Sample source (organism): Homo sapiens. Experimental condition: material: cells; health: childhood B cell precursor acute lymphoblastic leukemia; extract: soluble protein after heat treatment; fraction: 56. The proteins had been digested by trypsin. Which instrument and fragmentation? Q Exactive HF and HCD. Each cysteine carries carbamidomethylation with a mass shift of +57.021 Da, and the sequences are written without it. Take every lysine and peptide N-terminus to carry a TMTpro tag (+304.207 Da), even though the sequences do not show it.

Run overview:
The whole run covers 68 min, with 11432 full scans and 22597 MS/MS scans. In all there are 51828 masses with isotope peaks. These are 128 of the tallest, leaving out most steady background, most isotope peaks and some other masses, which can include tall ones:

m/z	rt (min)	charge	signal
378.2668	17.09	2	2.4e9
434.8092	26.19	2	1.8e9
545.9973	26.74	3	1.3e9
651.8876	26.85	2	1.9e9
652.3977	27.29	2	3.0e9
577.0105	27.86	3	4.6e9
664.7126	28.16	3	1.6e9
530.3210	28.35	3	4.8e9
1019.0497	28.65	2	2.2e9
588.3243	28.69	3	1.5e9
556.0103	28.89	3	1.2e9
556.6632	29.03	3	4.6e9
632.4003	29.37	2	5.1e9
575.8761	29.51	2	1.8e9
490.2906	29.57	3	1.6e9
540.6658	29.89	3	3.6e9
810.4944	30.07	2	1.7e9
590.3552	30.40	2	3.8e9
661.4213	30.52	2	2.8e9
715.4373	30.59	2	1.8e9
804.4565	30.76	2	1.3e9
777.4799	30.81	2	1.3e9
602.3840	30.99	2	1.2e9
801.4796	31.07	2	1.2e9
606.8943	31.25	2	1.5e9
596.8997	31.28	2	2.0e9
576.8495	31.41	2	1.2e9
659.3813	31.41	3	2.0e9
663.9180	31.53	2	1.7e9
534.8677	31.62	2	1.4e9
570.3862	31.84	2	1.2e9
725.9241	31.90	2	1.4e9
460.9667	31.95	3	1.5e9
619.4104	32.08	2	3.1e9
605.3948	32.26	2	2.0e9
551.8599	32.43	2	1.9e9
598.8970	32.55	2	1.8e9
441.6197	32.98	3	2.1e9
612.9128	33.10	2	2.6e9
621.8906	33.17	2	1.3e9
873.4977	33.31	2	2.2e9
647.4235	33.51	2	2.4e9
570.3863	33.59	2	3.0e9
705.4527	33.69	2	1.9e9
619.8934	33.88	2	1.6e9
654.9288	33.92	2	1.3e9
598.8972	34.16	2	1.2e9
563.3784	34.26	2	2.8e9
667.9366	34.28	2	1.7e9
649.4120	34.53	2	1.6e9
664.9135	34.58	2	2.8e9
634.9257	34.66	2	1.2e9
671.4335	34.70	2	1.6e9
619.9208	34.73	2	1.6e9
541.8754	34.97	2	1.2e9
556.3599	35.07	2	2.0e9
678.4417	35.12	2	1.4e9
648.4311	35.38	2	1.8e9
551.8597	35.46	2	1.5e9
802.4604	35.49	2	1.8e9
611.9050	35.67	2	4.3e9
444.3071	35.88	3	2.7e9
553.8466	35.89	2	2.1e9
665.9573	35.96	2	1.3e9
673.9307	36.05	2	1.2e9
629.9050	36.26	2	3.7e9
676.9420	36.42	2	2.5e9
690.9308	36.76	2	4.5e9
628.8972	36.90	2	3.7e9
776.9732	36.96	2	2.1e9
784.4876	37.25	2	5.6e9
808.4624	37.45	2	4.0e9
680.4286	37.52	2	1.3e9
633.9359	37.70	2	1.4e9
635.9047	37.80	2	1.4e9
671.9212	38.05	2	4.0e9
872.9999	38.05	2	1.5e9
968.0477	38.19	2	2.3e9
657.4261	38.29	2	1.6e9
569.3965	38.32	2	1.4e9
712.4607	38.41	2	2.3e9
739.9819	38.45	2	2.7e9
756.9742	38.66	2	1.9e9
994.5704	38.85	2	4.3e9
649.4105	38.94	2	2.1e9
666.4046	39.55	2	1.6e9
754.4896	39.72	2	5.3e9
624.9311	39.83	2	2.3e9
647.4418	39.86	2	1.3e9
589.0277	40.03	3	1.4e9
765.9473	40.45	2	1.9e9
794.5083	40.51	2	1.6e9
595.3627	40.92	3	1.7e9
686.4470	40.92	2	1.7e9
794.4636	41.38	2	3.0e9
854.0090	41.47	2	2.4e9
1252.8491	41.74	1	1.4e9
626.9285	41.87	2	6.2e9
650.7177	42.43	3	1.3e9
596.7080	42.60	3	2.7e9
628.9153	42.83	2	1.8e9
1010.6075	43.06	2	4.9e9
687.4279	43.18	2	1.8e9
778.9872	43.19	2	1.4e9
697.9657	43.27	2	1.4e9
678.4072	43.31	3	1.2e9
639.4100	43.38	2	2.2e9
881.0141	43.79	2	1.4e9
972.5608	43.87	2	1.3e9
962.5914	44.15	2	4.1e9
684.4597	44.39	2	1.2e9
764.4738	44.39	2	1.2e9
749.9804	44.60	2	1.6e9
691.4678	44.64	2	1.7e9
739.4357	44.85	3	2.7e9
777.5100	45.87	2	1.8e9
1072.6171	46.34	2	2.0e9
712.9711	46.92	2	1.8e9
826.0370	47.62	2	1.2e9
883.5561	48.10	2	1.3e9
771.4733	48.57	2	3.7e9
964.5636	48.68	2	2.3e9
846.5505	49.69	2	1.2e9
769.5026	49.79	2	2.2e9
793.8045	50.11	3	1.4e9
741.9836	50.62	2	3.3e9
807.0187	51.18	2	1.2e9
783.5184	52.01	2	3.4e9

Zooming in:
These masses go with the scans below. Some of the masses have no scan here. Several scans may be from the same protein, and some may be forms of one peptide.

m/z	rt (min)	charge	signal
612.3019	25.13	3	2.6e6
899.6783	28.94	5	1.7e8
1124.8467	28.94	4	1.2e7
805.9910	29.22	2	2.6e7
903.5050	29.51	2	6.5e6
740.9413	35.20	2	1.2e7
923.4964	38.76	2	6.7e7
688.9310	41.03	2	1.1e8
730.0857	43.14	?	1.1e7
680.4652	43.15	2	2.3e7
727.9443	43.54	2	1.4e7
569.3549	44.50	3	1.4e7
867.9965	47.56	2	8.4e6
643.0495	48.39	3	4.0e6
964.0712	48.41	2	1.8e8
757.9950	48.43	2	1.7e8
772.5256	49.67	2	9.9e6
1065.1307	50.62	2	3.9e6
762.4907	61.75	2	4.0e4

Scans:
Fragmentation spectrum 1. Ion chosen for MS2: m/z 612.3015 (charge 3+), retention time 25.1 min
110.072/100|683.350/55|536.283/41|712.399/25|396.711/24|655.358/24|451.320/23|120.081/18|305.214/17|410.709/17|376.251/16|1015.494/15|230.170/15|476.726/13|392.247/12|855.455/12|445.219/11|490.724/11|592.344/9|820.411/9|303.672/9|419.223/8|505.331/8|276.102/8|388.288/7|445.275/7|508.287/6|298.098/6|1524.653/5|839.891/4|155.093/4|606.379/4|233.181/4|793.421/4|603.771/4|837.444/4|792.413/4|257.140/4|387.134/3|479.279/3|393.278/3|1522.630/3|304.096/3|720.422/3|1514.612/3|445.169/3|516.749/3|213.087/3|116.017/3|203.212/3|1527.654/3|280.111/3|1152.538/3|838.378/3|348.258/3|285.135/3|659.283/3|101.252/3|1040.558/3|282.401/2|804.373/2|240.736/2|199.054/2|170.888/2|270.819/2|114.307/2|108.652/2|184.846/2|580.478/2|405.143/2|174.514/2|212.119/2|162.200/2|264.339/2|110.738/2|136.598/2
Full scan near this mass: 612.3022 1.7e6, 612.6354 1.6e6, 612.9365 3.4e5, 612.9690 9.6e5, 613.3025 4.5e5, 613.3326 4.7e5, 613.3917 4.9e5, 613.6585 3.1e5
Matches:
1. ACFHCE[+14.0157]TCK (90%)
Peak labels:
immonium H: 110.072
immonium F: 120.081
internal FH-CO: 257.140
internal CE[+14.0157]-CO: 276.102
internal FH: 285.135
internal HC: 298.098
internal CE[+14.0157]: 304.096
whole tag: 305.214
a1: 348.258
b1: 376.251
internal CE[+14.0157]T-H2O: 387.134
internal CE[+14.0157]T: 405.143
b4++: 410.709
y4-H2O++: 419.223
internal CFH: 445.169
y1: 451.320
b5++: 490.724
a2: 508.287
b2: 536.283
b7-H2O++: 603.771
a3: 655.358
b3: 683.350
y3: 712.399
a4: 792.413
b4: 820.411
y4-H2O: 837.444
y4: 855.455
y5: 1015.494
y6: 1152.538

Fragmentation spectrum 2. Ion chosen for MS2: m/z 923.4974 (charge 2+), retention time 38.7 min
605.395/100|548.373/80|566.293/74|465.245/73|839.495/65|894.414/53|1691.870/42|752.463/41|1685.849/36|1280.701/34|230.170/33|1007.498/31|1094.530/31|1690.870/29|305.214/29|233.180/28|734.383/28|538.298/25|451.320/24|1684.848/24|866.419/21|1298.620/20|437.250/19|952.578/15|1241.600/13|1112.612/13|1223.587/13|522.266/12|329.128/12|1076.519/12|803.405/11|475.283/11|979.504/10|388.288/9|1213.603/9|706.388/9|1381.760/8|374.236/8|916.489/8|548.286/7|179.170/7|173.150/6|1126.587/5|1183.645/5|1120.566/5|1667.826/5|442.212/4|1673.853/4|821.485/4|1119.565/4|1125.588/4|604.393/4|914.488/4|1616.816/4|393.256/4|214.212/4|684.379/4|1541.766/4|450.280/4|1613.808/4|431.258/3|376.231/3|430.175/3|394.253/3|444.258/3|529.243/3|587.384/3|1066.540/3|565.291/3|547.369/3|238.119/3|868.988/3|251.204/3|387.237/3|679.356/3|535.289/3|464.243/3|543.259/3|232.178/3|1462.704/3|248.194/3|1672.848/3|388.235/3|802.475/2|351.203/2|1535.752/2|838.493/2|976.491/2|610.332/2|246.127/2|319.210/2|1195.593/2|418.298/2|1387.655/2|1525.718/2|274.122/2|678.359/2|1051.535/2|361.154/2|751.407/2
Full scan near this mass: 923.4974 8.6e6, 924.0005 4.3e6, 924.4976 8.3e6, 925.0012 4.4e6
Matches:
1. CTPACISFGPK (99%)
Peak labels:
internal CI-CO: 246.127
internal CI: 274.122
whole tag: 305.214
internal PAC: 329.128
internal CIS: 361.154
internal TPAC: 430.175
a1: 437.250
internal PACI: 442.212
y1: 451.320
b1: 465.245
internal PACIS: 529.243
a2: 538.298
b2-H2O: 548.286
y2: 548.373
b2: 566.293
y3-H2O: 587.384
y3: 605.395
a4: 706.388
b4: 734.383
y4: 752.463
y5-H2O: 821.485
y5: 839.495
a5: 866.419
b5: 894.414
parent-H2O++: 914.488
y6: 952.578
a6: 979.504
b6: 1007.498
a7: 1066.540
b7-H2O: 1076.519
b7: 1094.530
y7: 1112.612
y8: 1183.645
a8: 1213.603
b8-H2O: 1223.587
b8: 1241.600
y9: 1280.701
b9: 1298.620
y10: 1381.760

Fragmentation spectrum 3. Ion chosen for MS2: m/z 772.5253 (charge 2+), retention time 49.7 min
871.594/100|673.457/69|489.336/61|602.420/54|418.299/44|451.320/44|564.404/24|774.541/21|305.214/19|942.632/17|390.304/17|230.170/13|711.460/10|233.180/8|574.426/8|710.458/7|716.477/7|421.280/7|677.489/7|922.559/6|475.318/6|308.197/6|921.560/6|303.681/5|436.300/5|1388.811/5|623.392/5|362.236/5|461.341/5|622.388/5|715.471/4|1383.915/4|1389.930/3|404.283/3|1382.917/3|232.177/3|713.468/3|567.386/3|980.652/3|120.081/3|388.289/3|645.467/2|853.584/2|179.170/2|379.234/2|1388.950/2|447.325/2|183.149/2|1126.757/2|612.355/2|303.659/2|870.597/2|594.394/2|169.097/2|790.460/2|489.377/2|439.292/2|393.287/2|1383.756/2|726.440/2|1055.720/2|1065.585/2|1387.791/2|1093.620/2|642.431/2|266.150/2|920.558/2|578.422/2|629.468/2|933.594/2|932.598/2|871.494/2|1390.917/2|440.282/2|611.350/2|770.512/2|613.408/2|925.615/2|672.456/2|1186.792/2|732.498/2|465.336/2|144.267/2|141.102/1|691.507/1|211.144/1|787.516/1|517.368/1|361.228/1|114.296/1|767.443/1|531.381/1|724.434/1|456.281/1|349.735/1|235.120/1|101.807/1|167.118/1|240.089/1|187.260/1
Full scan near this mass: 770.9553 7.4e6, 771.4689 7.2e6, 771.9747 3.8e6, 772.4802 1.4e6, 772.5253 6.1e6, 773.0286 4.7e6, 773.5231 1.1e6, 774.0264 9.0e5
Matches:
1. LAIAPPIIK (99%)
Peak labels:
internal AP-CO: 141.102
internal AP: 169.097
internal PI-CO: 183.149
internal PI: 211.144
internal APP: 266.150
whole tag: 305.214
internal PPI: 308.197
internal IAPP: 379.234
a1: 390.304
b1: 418.299
internal PPII: 421.280
y5++: 436.300
y1: 451.320
a2: 461.341
b2: 489.336
y2: 564.404
a3: 574.426
b3: 602.420
a4: 645.467
b4: 673.457
y3: 677.489
b5: 770.512
y4: 774.541
y5: 871.594
y6: 942.632
b7: 980.652
y7: 1055.720
y8: 1126.757

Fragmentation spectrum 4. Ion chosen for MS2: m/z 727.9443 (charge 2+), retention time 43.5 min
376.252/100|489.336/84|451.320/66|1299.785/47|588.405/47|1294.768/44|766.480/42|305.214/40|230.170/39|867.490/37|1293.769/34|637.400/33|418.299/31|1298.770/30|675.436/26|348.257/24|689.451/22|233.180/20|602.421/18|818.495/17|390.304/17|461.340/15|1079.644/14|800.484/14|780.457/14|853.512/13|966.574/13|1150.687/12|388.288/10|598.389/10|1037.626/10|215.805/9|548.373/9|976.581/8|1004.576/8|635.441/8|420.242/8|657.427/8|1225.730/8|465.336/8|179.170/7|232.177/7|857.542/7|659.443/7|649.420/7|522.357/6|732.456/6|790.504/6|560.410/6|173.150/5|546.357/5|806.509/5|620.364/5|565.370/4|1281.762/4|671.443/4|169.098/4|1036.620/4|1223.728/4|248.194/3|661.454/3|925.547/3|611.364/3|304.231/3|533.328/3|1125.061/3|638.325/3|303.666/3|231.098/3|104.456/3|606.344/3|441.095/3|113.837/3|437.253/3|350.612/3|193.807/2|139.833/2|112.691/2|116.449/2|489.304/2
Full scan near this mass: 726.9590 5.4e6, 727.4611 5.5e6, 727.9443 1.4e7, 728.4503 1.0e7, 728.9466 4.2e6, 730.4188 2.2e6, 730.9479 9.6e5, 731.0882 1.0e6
Matches:
1. ALVSE[+14.0157]WK (90%)
Peak labels:
internal SE[+14.0157]: 231.098
whole tag: 305.214
a1: 348.257
b1: 376.252
y1: 451.320
a2: 461.340
b2: 489.336
a3: 560.410
b3: 588.405
y2: 637.400
b4-H2O: 657.427
b4: 675.436
y3: 780.457
a5: 790.504
b5-H2O: 800.484
b5: 818.495
y4: 867.490
a6: 976.581
b6: 1004.576
y6: 1079.644

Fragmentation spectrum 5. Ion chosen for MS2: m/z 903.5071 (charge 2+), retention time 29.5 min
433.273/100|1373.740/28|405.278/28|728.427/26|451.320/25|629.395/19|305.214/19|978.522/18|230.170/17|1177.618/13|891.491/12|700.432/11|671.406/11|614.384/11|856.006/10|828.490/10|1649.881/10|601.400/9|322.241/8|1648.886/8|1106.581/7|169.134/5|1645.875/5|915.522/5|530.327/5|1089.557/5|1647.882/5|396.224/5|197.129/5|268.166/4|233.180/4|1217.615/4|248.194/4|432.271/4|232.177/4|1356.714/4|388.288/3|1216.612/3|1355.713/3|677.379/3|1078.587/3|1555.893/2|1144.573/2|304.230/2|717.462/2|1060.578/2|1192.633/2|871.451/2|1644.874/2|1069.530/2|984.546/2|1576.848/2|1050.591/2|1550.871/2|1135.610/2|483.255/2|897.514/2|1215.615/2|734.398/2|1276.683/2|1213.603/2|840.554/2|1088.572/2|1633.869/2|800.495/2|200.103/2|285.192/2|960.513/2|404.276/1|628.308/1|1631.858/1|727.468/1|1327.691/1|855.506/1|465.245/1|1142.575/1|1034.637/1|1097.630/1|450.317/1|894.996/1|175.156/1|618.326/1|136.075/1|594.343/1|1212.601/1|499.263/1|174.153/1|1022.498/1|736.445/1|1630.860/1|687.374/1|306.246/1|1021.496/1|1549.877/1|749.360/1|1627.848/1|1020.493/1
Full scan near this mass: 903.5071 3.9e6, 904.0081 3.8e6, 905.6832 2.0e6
Matches:
1. QPVAQSYGGYK (99%)
Peak labels:
immonium Y: 136.075
internal PV-CO: 169.134
internal PV: 197.129
internal AQ: 200.103
internal PVA: 268.166
whole tag: 305.214
internal PVAQ: 396.224
a1: 405.278
b1: 433.273
y1: 451.320
internal PVAQS: 483.255
b2: 530.327
a3: 601.400
y2: 614.384
b3: 629.395
y3: 671.406
y10++: 687.374
b4: 700.432
y4: 728.427
a5: 800.495
b5: 828.490
y5: 891.491
parent-NH3++: 894.996
b6-H2O: 897.514
b6: 915.522
y6-H2O: 960.513
y6: 978.522
a7: 1050.591
b7-H2O: 1060.578
b7: 1078.587
y7-H2O: 1088.572
y7-NH3: 1089.557
y7: 1106.581
b8: 1135.610
y8: 1177.618
b9: 1192.633
y9: 1276.683
y10-NH3: 1356.714
y10: 1373.740

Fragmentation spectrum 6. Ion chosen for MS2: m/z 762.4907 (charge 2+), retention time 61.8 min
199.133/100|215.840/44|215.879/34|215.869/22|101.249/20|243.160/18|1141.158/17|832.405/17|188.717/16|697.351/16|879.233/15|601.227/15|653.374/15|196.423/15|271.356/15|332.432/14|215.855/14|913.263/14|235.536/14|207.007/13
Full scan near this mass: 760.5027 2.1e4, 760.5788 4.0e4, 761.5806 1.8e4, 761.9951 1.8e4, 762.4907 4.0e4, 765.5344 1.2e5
Matches: unassigned

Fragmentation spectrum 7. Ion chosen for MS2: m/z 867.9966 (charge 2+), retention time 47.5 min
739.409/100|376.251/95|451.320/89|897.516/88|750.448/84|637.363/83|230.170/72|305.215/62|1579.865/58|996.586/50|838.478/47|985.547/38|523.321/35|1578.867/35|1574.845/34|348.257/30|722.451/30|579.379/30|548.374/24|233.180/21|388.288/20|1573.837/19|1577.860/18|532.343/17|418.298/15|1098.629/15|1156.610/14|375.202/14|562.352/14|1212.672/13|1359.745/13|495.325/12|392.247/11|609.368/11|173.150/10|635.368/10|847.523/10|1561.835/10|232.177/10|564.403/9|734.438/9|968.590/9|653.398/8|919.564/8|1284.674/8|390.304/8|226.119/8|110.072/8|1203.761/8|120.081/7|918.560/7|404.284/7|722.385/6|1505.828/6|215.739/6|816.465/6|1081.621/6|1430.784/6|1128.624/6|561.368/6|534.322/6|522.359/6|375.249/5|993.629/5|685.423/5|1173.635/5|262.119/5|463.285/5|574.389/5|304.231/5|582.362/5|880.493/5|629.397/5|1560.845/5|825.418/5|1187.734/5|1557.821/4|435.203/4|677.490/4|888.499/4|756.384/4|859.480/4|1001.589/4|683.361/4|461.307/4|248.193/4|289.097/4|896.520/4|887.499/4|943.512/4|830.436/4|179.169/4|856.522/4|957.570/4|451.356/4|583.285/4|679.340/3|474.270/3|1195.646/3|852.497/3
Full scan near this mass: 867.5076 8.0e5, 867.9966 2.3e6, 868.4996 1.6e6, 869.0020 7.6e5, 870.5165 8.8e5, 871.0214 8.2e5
Matches:
1. AFNLFVCQK (99%)
Peak labels:
immonium F: 120.081
internal FN: 262.119
internal CQ: 289.097
whole tag: 305.215
a1: 348.257
internal FNL: 375.202
b1: 376.251
y1: 451.320
internal NLFV: 474.270
a2: 495.325
b2: 523.321
y2-H2O: 561.368
y2-NH3: 562.352
y2: 579.379
a3: 609.368
b3: 637.363
y3-NH3: 722.385
a4: 722.451
y3: 739.409
b4: 750.448
y4: 838.478
parent-NH3++: 859.480
b5-NH3: 880.493
b5: 897.516
a6: 968.590
y5: 985.547
b6: 996.586
y6: 1098.629
a7: 1128.624
b7: 1156.610
y7-NH3: 1195.646
y7: 1212.672
b8: 1284.674
y8: 1359.745

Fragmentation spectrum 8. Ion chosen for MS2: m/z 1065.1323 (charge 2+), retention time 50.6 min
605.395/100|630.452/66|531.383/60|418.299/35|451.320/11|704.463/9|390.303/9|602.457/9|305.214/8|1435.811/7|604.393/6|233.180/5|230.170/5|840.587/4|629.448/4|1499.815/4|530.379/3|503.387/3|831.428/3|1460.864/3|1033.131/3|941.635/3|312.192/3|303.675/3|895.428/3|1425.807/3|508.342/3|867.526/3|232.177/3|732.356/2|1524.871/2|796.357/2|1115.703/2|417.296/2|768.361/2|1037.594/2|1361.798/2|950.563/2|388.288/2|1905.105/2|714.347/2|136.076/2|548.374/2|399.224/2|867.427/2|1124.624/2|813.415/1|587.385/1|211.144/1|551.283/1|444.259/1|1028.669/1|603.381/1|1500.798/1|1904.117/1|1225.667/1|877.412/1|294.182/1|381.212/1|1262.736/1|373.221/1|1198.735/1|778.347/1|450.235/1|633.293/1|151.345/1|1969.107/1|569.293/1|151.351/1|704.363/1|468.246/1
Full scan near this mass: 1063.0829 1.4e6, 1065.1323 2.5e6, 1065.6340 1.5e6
Matches:
1. LLVPLTSSM[+15.9949]YVPGK (99%)
Peak labels:
immonium Y: 136.076
internal PL: 211.144
internal PLT-H2O: 294.182
whole tag: 305.214
internal PLT: 312.192
a1: 390.303
internal PLTS: 399.224
b1: 418.299
y1: 451.320
a2: 503.387
y2: 508.342
b2: 531.383
y3-H2O: 587.385
a3: 602.457
y3: 605.395
b3: 630.452
internal PLTSSM[+15.9949]: 633.293
y4: 704.463
b5: 840.587
y5: 867.526
b6: 941.635
y6-CH4SO: 950.563
b7: 1028.669
parent-CH4SO++: 1033.131
y7-CH4SO: 1037.594
b8: 1115.703
y8-CH4SO: 1124.624
b9-CH4SO: 1198.735
b9: 1262.736
b10-CH4SO: 1361.798
b10: 1425.807
y11-CH4SO: 1435.811
b11-CH4SO: 1460.864
y11: 1499.815
b11: 1524.871

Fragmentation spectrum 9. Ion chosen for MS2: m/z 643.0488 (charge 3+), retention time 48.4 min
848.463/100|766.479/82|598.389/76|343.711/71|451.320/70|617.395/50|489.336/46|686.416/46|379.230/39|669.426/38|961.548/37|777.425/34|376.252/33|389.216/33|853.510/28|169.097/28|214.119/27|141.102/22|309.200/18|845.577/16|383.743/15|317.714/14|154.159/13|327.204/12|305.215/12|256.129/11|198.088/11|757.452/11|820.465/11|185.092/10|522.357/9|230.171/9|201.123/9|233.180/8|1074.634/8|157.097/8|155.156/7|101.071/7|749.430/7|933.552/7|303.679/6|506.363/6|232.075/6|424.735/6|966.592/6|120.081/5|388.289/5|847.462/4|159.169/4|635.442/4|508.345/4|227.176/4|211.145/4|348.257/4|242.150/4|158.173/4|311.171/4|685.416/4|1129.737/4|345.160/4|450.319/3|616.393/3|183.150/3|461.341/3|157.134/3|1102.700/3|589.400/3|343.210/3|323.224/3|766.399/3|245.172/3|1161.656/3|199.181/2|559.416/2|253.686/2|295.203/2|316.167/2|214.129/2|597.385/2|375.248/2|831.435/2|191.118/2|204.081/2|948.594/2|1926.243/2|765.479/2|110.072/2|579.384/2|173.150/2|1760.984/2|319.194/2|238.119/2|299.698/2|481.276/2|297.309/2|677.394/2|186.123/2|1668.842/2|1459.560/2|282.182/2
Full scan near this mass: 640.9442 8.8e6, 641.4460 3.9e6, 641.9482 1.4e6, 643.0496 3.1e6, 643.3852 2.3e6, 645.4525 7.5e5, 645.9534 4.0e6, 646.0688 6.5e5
Matches:
1. ALQCAILSPAFK (99%)
Peak labels:
immonium Q: 101.071
immonium F: 120.081
internal PA-CO: 141.102
internal SP-CO: 157.097
internal PA: 169.097
internal SP: 185.092
internal IL-CO: 199.181
internal LS: 201.123
internal CA-CO: 204.081
internal IL: 227.176
internal CA: 232.075
internal SPA-H2O: 238.119
internal LQ: 242.150
internal SPA: 256.129
y2++: 299.698
whole tag: 305.215
internal PAF: 316.167
internal CAI: 345.160
a1: 348.257
b1: 376.252
y4++: 383.743
y1: 451.320
a2: 461.341
b2: 489.336
a3: 589.400
y2: 598.389
b3: 617.395
y3: 669.426
a4: 749.430
y4: 766.479
b4: 777.425
a5: 820.465
b5-NH3: 831.435
b5: 848.463
y5: 853.510
a6: 933.552
b6: 961.548
y6: 966.592
b7: 1074.634
b8: 1161.656

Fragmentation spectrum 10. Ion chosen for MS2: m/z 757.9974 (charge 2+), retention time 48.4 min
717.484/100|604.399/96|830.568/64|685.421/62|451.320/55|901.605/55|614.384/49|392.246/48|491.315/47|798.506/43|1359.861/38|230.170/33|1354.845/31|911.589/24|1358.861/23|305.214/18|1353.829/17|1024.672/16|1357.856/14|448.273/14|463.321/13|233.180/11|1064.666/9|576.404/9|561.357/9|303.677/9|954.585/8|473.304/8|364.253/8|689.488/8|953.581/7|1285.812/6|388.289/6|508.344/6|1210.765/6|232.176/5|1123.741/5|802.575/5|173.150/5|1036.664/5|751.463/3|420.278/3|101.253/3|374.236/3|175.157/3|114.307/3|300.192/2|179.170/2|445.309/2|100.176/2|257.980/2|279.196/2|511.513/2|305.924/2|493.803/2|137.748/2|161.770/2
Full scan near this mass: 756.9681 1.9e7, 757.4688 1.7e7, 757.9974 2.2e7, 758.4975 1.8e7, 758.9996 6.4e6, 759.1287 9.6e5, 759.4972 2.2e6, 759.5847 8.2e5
Matches:
1. SVLLLAYK (99%)
Peak labels:
whole tag: 305.214
a1: 364.253
b1: 392.246
y1: 451.320
a2: 463.321
b2-H2O: 473.304
b2: 491.315
a3: 576.404
b3: 604.399
y2: 614.384
y3: 685.421
a4: 689.488
b4: 717.484
y4: 798.506
a5: 802.575
b5: 830.568
b6: 901.605
y5: 911.589
y6: 1024.672
b7: 1064.666
y7: 1123.741

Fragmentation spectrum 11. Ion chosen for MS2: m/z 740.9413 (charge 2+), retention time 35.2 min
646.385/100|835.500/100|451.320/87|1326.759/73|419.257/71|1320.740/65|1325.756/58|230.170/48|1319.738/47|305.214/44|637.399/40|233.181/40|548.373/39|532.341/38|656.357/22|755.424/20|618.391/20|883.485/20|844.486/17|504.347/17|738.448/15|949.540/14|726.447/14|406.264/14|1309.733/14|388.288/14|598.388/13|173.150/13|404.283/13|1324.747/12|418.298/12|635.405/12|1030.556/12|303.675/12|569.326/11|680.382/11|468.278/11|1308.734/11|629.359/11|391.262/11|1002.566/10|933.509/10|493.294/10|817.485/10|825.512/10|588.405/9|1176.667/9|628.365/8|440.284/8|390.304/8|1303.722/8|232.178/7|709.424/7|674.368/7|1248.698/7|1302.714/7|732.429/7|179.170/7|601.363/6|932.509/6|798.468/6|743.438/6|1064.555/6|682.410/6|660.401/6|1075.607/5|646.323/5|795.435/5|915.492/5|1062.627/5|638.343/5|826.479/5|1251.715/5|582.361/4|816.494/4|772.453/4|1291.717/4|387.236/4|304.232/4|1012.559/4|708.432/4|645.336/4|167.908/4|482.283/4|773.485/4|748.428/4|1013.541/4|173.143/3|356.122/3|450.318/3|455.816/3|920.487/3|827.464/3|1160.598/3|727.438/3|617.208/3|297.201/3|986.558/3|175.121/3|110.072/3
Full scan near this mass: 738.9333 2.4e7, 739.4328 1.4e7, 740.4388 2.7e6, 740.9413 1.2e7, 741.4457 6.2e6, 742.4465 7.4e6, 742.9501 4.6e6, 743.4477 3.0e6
Matches:
1. NLNPTWK (99%)
Peak labels:
whole tag: 305.214
a1: 391.262
b1: 419.257
y1: 451.320
a2: 504.347
b2: 532.341
a3: 618.391
b3-NH3: 629.359
y2: 637.399
b3: 646.385
parent-NH3++: 732.429
y3: 738.448
b4: 743.438
a5: 816.494
y4-H2O: 817.485
b5-H2O: 826.479
b5-NH3: 827.464
y4: 835.500
b5: 844.486
y5-NH3: 932.509
y5: 949.540
a6: 1002.566
b6-H2O: 1012.559
b6-NH3: 1013.541
b6: 1030.556
y6: 1062.627

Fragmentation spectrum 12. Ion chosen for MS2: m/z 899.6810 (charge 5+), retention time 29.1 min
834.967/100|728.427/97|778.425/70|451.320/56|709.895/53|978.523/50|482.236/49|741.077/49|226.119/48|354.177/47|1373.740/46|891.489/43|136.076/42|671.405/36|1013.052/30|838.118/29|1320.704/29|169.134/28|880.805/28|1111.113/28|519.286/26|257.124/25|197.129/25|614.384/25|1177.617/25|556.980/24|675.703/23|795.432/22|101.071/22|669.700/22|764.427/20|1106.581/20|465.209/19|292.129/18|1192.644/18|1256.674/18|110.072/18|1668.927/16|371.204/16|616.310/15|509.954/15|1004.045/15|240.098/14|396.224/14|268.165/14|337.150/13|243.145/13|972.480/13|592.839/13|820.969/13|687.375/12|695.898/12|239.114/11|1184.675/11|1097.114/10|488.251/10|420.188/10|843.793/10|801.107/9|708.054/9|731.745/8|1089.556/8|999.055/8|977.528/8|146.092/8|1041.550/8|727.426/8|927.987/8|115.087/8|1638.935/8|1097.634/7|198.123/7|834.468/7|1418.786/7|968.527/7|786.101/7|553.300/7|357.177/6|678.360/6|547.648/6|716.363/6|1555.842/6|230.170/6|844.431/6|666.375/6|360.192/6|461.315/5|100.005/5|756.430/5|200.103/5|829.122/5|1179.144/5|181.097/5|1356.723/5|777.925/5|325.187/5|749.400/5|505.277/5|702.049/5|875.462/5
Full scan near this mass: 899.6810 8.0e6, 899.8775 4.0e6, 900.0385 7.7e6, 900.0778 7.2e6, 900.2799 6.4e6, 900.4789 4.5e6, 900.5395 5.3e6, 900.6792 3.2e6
Against scan 5, this peptide measures about 2688.37 Da heavier. Shared peaks include that scan's y3, y4, y5, y6, y7, y8, y10 and y10++.
Matches:
1. RPLEQQQPHHIPTSAPVYQQPQQQPVAQSYGGYK (99%)
Peak labels:
immonium Q: 101.071
immonium H: 110.072
immonium Y: 136.076
internal PV-CO: 169.134
internal PV: 197.129
internal QP-CO: 198.123
internal AQ: 200.103
internal QP: 226.119
internal QQ: 257.124
internal APV: 268.165
internal YQ: 292.129
internal QPV: 325.187
internal QQP: 354.177
internal PTSA: 357.177
internal PVY: 360.192
internal QPVA: 396.224
internal YQQ: 420.188
y1: 451.320
b1: 461.315
internal QQQP: 482.236
internal PVYQ: 488.251
b10+++: 519.286
internal PTSAPV: 553.300
b11+++: 556.980
b7++: 592.839
y2: 614.384
internal PVYQQ: 616.310
y3: 671.405
b15+++: 675.703
internal PQQQPV: 678.360
y10++: 687.375
b16+++: 708.054
b9++: 709.895
y4: 728.427
b17+++: 741.077
b10++: 778.425
b18+++: 795.432
b11++: 834.967
b19+++: 838.118
b20+++: 880.805
y5: 891.489
y14++: 927.987
b14-H2O++: 968.527
b14++: 977.528
y6: 978.523
b15-H2O++: 1004.045
b15++: 1013.052
y7-NH3: 1089.556
y7: 1106.581
b17++: 1111.113
y8: 1177.617
b7: 1184.675
b18++: 1192.644
b19++: 1256.674
b20++: 1320.704
y10-NH3: 1356.723
y10: 1373.740
b9: 1418.786
b10: 1555.842
b11: 1668.927

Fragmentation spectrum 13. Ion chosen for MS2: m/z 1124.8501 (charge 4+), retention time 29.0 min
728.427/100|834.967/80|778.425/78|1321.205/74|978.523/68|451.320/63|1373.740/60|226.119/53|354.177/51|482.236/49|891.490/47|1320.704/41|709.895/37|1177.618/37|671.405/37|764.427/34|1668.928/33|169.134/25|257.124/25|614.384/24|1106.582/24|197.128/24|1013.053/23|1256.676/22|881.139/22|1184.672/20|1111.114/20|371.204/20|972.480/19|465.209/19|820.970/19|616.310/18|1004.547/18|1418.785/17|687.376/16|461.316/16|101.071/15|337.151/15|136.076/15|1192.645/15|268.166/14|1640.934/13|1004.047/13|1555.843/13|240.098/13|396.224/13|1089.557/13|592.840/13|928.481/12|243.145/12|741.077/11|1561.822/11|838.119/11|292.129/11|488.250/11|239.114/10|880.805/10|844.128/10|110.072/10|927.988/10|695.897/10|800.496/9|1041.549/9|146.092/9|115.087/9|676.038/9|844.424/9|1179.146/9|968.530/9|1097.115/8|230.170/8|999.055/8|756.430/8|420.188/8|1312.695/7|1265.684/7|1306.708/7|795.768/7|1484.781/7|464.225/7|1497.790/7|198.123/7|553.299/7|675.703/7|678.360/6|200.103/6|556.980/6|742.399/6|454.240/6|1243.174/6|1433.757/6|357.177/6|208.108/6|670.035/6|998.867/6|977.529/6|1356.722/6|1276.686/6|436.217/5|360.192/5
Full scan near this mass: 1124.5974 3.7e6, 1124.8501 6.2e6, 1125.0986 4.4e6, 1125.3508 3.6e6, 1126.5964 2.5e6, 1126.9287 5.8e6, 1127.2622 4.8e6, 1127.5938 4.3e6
Matches:
1. RPLEQQQPHHIPTSAPVYQQPQQQPVAQSYGGYK at M+2 (75%)
2. RPLEQQQPHHIPTSAPVYQQPQ[+0.9840]QQPVAQSYGGYK at M+1 (10%)
Peak labels (first sequence):
immonium Q: 101.071
immonium H: 110.072
immonium Y: 136.076
internal PV-CO: 169.134
internal PV: 197.128
internal QP-CO: 198.123
internal AQ: 200.103
internal QP: 226.119
internal QQ: 257.124
internal APV: 268.166
internal YQ: 292.129
internal QQP: 354.177
internal PTSA: 357.177
internal PVY: 360.192
internal QPVA: 396.224
internal YQQ: 420.188
y1: 451.320
b1: 461.316
internal QQQP: 482.236
internal PVYQ: 488.250
internal PTSAPV: 553.299
b11+++: 556.980
b7++: 592.840
y2: 614.384
internal PVYQQ: 616.310
y3: 671.405
b15+++: 675.703
b15+++ iso1: 676.038
internal PQQQPV: 678.360
y10++: 687.376
b9++: 709.895
y4: 728.427
b17+++: 741.077
y11-H2O++: 742.399
b10++: 778.425
b4: 800.496
b11++: 834.967
b19+++: 838.119
b20+++: 880.805
b20+++ iso1: 881.139
y5: 891.490
y14++: 927.988
b14-H2O++: 968.530
b14++: 977.529
y6: 978.523
b15-H2O++: 1004.047
b15-NH3++: 1004.547
b15++: 1013.053
y7-NH3: 1089.557
y7: 1106.582
b17++: 1111.114
y8: 1177.618
b7: 1184.672
b18++: 1192.645
b19++: 1256.676
y9: 1276.686
b20++: 1320.704
b20++ iso1: 1321.205
y10-NH3: 1356.722
y10: 1373.740
b9: 1418.785
y11-NH3: 1484.781
b10: 1555.843
a11: 1640.934
b11: 1668.928

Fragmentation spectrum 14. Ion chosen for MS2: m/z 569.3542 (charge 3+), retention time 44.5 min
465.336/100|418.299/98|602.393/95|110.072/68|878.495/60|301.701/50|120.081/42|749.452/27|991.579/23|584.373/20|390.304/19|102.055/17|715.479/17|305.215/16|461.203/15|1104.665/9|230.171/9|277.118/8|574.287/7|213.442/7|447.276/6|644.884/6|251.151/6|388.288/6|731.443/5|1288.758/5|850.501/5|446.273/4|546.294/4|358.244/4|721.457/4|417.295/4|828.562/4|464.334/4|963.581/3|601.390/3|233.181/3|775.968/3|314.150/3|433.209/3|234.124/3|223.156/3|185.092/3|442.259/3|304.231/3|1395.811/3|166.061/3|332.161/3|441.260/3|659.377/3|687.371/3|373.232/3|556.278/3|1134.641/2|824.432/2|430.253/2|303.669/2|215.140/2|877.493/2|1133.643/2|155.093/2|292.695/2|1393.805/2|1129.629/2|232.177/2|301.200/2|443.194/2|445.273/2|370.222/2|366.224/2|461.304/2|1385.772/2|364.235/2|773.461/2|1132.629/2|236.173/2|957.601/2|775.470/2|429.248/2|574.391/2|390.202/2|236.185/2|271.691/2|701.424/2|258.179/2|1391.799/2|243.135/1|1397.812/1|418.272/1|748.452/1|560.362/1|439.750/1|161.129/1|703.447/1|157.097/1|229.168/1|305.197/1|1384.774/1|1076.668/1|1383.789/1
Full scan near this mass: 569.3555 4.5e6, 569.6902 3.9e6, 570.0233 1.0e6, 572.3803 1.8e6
Matches: no peptide assigned

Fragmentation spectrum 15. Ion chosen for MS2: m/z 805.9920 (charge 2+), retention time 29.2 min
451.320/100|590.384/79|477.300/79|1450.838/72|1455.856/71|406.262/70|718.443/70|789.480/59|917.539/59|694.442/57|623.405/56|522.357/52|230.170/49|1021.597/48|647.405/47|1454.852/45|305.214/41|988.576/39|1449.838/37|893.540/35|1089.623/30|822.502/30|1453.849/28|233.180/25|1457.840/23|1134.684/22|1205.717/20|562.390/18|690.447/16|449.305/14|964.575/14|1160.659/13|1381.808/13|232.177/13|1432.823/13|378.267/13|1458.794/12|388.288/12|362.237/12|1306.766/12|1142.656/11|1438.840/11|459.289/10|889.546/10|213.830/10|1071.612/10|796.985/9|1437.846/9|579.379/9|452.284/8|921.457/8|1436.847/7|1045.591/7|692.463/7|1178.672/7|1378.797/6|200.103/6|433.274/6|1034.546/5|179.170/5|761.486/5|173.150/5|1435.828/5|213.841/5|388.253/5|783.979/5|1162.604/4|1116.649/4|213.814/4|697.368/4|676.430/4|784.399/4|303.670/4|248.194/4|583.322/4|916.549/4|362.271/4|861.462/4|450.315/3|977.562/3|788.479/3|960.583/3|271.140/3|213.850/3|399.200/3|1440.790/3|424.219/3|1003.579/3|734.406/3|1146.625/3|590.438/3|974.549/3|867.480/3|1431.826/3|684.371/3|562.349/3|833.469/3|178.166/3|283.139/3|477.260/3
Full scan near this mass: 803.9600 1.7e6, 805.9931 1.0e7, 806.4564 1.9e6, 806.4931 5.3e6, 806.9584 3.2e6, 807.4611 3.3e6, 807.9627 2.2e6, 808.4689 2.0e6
Matches:
1. TALGAAQATAK (99%)
Peak labels:
internal AQ: 200.103
internal AAQ: 271.140
whole tag: 305.214
a1: 378.267
b1: 406.262
a2: 449.305
y1: 451.320
b2-H2O: 459.289
b2: 477.300
y2: 522.357
a3: 562.390
b3: 590.384
y3: 623.405
b4: 647.405
y4-H2O: 676.430
a5: 690.447
y4: 694.442
b5: 718.443
a6: 761.486
b6: 789.480
parent-H2O++: 796.985
y5: 822.502
a7: 889.546
y6: 893.540
b7: 917.539
a8: 960.583
y7: 964.575
b8: 988.576
y8-H2O: 1003.579
y8: 1021.597
b9-H2O: 1071.612
b9: 1089.623
y9: 1134.684
b10-H2O: 1142.656
b10: 1160.659
y10: 1205.717

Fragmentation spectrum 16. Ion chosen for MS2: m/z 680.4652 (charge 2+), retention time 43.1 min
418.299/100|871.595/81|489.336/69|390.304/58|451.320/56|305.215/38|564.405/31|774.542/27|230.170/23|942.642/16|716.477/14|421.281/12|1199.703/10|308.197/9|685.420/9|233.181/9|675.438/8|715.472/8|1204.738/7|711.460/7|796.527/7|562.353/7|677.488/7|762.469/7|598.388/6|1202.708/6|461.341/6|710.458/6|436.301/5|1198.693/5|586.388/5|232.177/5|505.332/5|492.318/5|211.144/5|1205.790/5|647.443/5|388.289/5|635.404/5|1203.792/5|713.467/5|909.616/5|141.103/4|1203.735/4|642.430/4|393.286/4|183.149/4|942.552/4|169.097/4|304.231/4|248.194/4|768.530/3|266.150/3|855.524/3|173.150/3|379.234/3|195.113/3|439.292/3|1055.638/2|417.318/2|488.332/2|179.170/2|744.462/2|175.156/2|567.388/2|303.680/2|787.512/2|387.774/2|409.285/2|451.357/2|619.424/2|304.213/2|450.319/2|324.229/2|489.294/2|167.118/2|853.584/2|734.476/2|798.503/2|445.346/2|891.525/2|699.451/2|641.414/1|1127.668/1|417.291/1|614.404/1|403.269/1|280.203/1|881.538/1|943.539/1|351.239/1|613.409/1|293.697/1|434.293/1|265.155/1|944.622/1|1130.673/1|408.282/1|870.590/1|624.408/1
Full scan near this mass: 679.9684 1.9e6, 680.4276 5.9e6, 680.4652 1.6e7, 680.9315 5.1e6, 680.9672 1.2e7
Against scan 3, this peptide measures about 184.12 Da lighter. Recurring here: scan 3's b1, b2, y1, y2, y3, y4, y5 and y5++. Moved by the same mass: scan 3's b5 to 586.388 (b3 here), b7 to 796.527 (b5 here).
Matches:
1. IAPPIIK (85%)
2. IAPPLIK (10%)
Peak labels (first sequence):
internal AP-CO: 141.103
internal PP-CO: 167.118
internal AP: 169.097
internal PI-CO: 183.149
internal PP: 195.113
internal PI: 211.144
internal APP: 266.150
whole tag: 305.215
internal PPI: 308.197
internal PII: 324.229
internal APPI: 379.234
y4++: 387.774
a1: 390.304
b1: 418.299
internal PPII: 421.281
y1-NH3: 434.293
y5++: 436.301
y1: 451.320
a2: 461.341
b2: 489.336
y2: 564.405
b3: 586.388
y3: 677.488
a5: 768.530
y4: 774.542
b5: 796.527
y5: 871.595
b6: 909.616

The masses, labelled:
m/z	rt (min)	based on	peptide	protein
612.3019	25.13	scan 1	ACFHCE[+14.0157]TCK	LASP1
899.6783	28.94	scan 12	RPLEQQQPHHIPTSAPVYQQPQQQPVAQSYGGYK	LASP1
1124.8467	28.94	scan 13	RPLEQQQPHHIPTSAPVYQQPQQQPVAQSYGGYK at M+2 (uncertain)	LASP1
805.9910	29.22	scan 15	TALGAAQATAK	PFDN5
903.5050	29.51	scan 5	QPVAQSYGGYK	LASP1
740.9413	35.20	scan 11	NLNPTWK	CPNE1
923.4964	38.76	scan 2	CTPACISFGPK	HSPA4
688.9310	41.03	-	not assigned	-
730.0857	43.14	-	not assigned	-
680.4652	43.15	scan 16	IAPPIIK	DDB1 (or a close relative)
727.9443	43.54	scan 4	ALVSE[+14.0157]WK	DDB1
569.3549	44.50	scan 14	not assigned	-
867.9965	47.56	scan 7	AFNLFVCQK	DDB1
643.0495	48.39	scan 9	ALQCAILSPAFK	HSPA4 (or a close relative)
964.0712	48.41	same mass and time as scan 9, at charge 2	ALQCAILSPAFK	HSPA4 (or a close relative)
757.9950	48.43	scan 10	SVLLLAYK	DDB1
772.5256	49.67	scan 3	LAIAPPIIK	DDB1
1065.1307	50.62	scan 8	LLVPLTSSM[+15.9949]YVPGK	PFDN5
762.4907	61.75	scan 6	not assigned	-

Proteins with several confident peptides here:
- Scans 1, 5, 12 and 13: 3 peptides of LIM and SH3 domain protein 1 (LASP1, Q14847). These scans cover residues 28-36 and 154-187 of its 261 residues.
- Scans 2 and 9: 2 peptides of Heat shock 70 kDa protein 4 (HSPA4, P34932). These scans cover residues 34-44 and 377-388 of its 840 residues. 1 of the peptides could also come from a close relative.
- Scans 3, 4, 7, 10 and 16: 5 peptides of DNA damage-binding protein 1 (DDB1, Q16531). These scans cover residues 246-254, 485-491, 929-936 and 971-979 of its 1140 residues. 1 of the peptides could also come from a close relative.
- Scans 8 and 15: 2 peptides of Prefoldin subunit 5 (PFDN5, Q99471). These scans cover residues 62-75 and 143-153 of its 154 residues.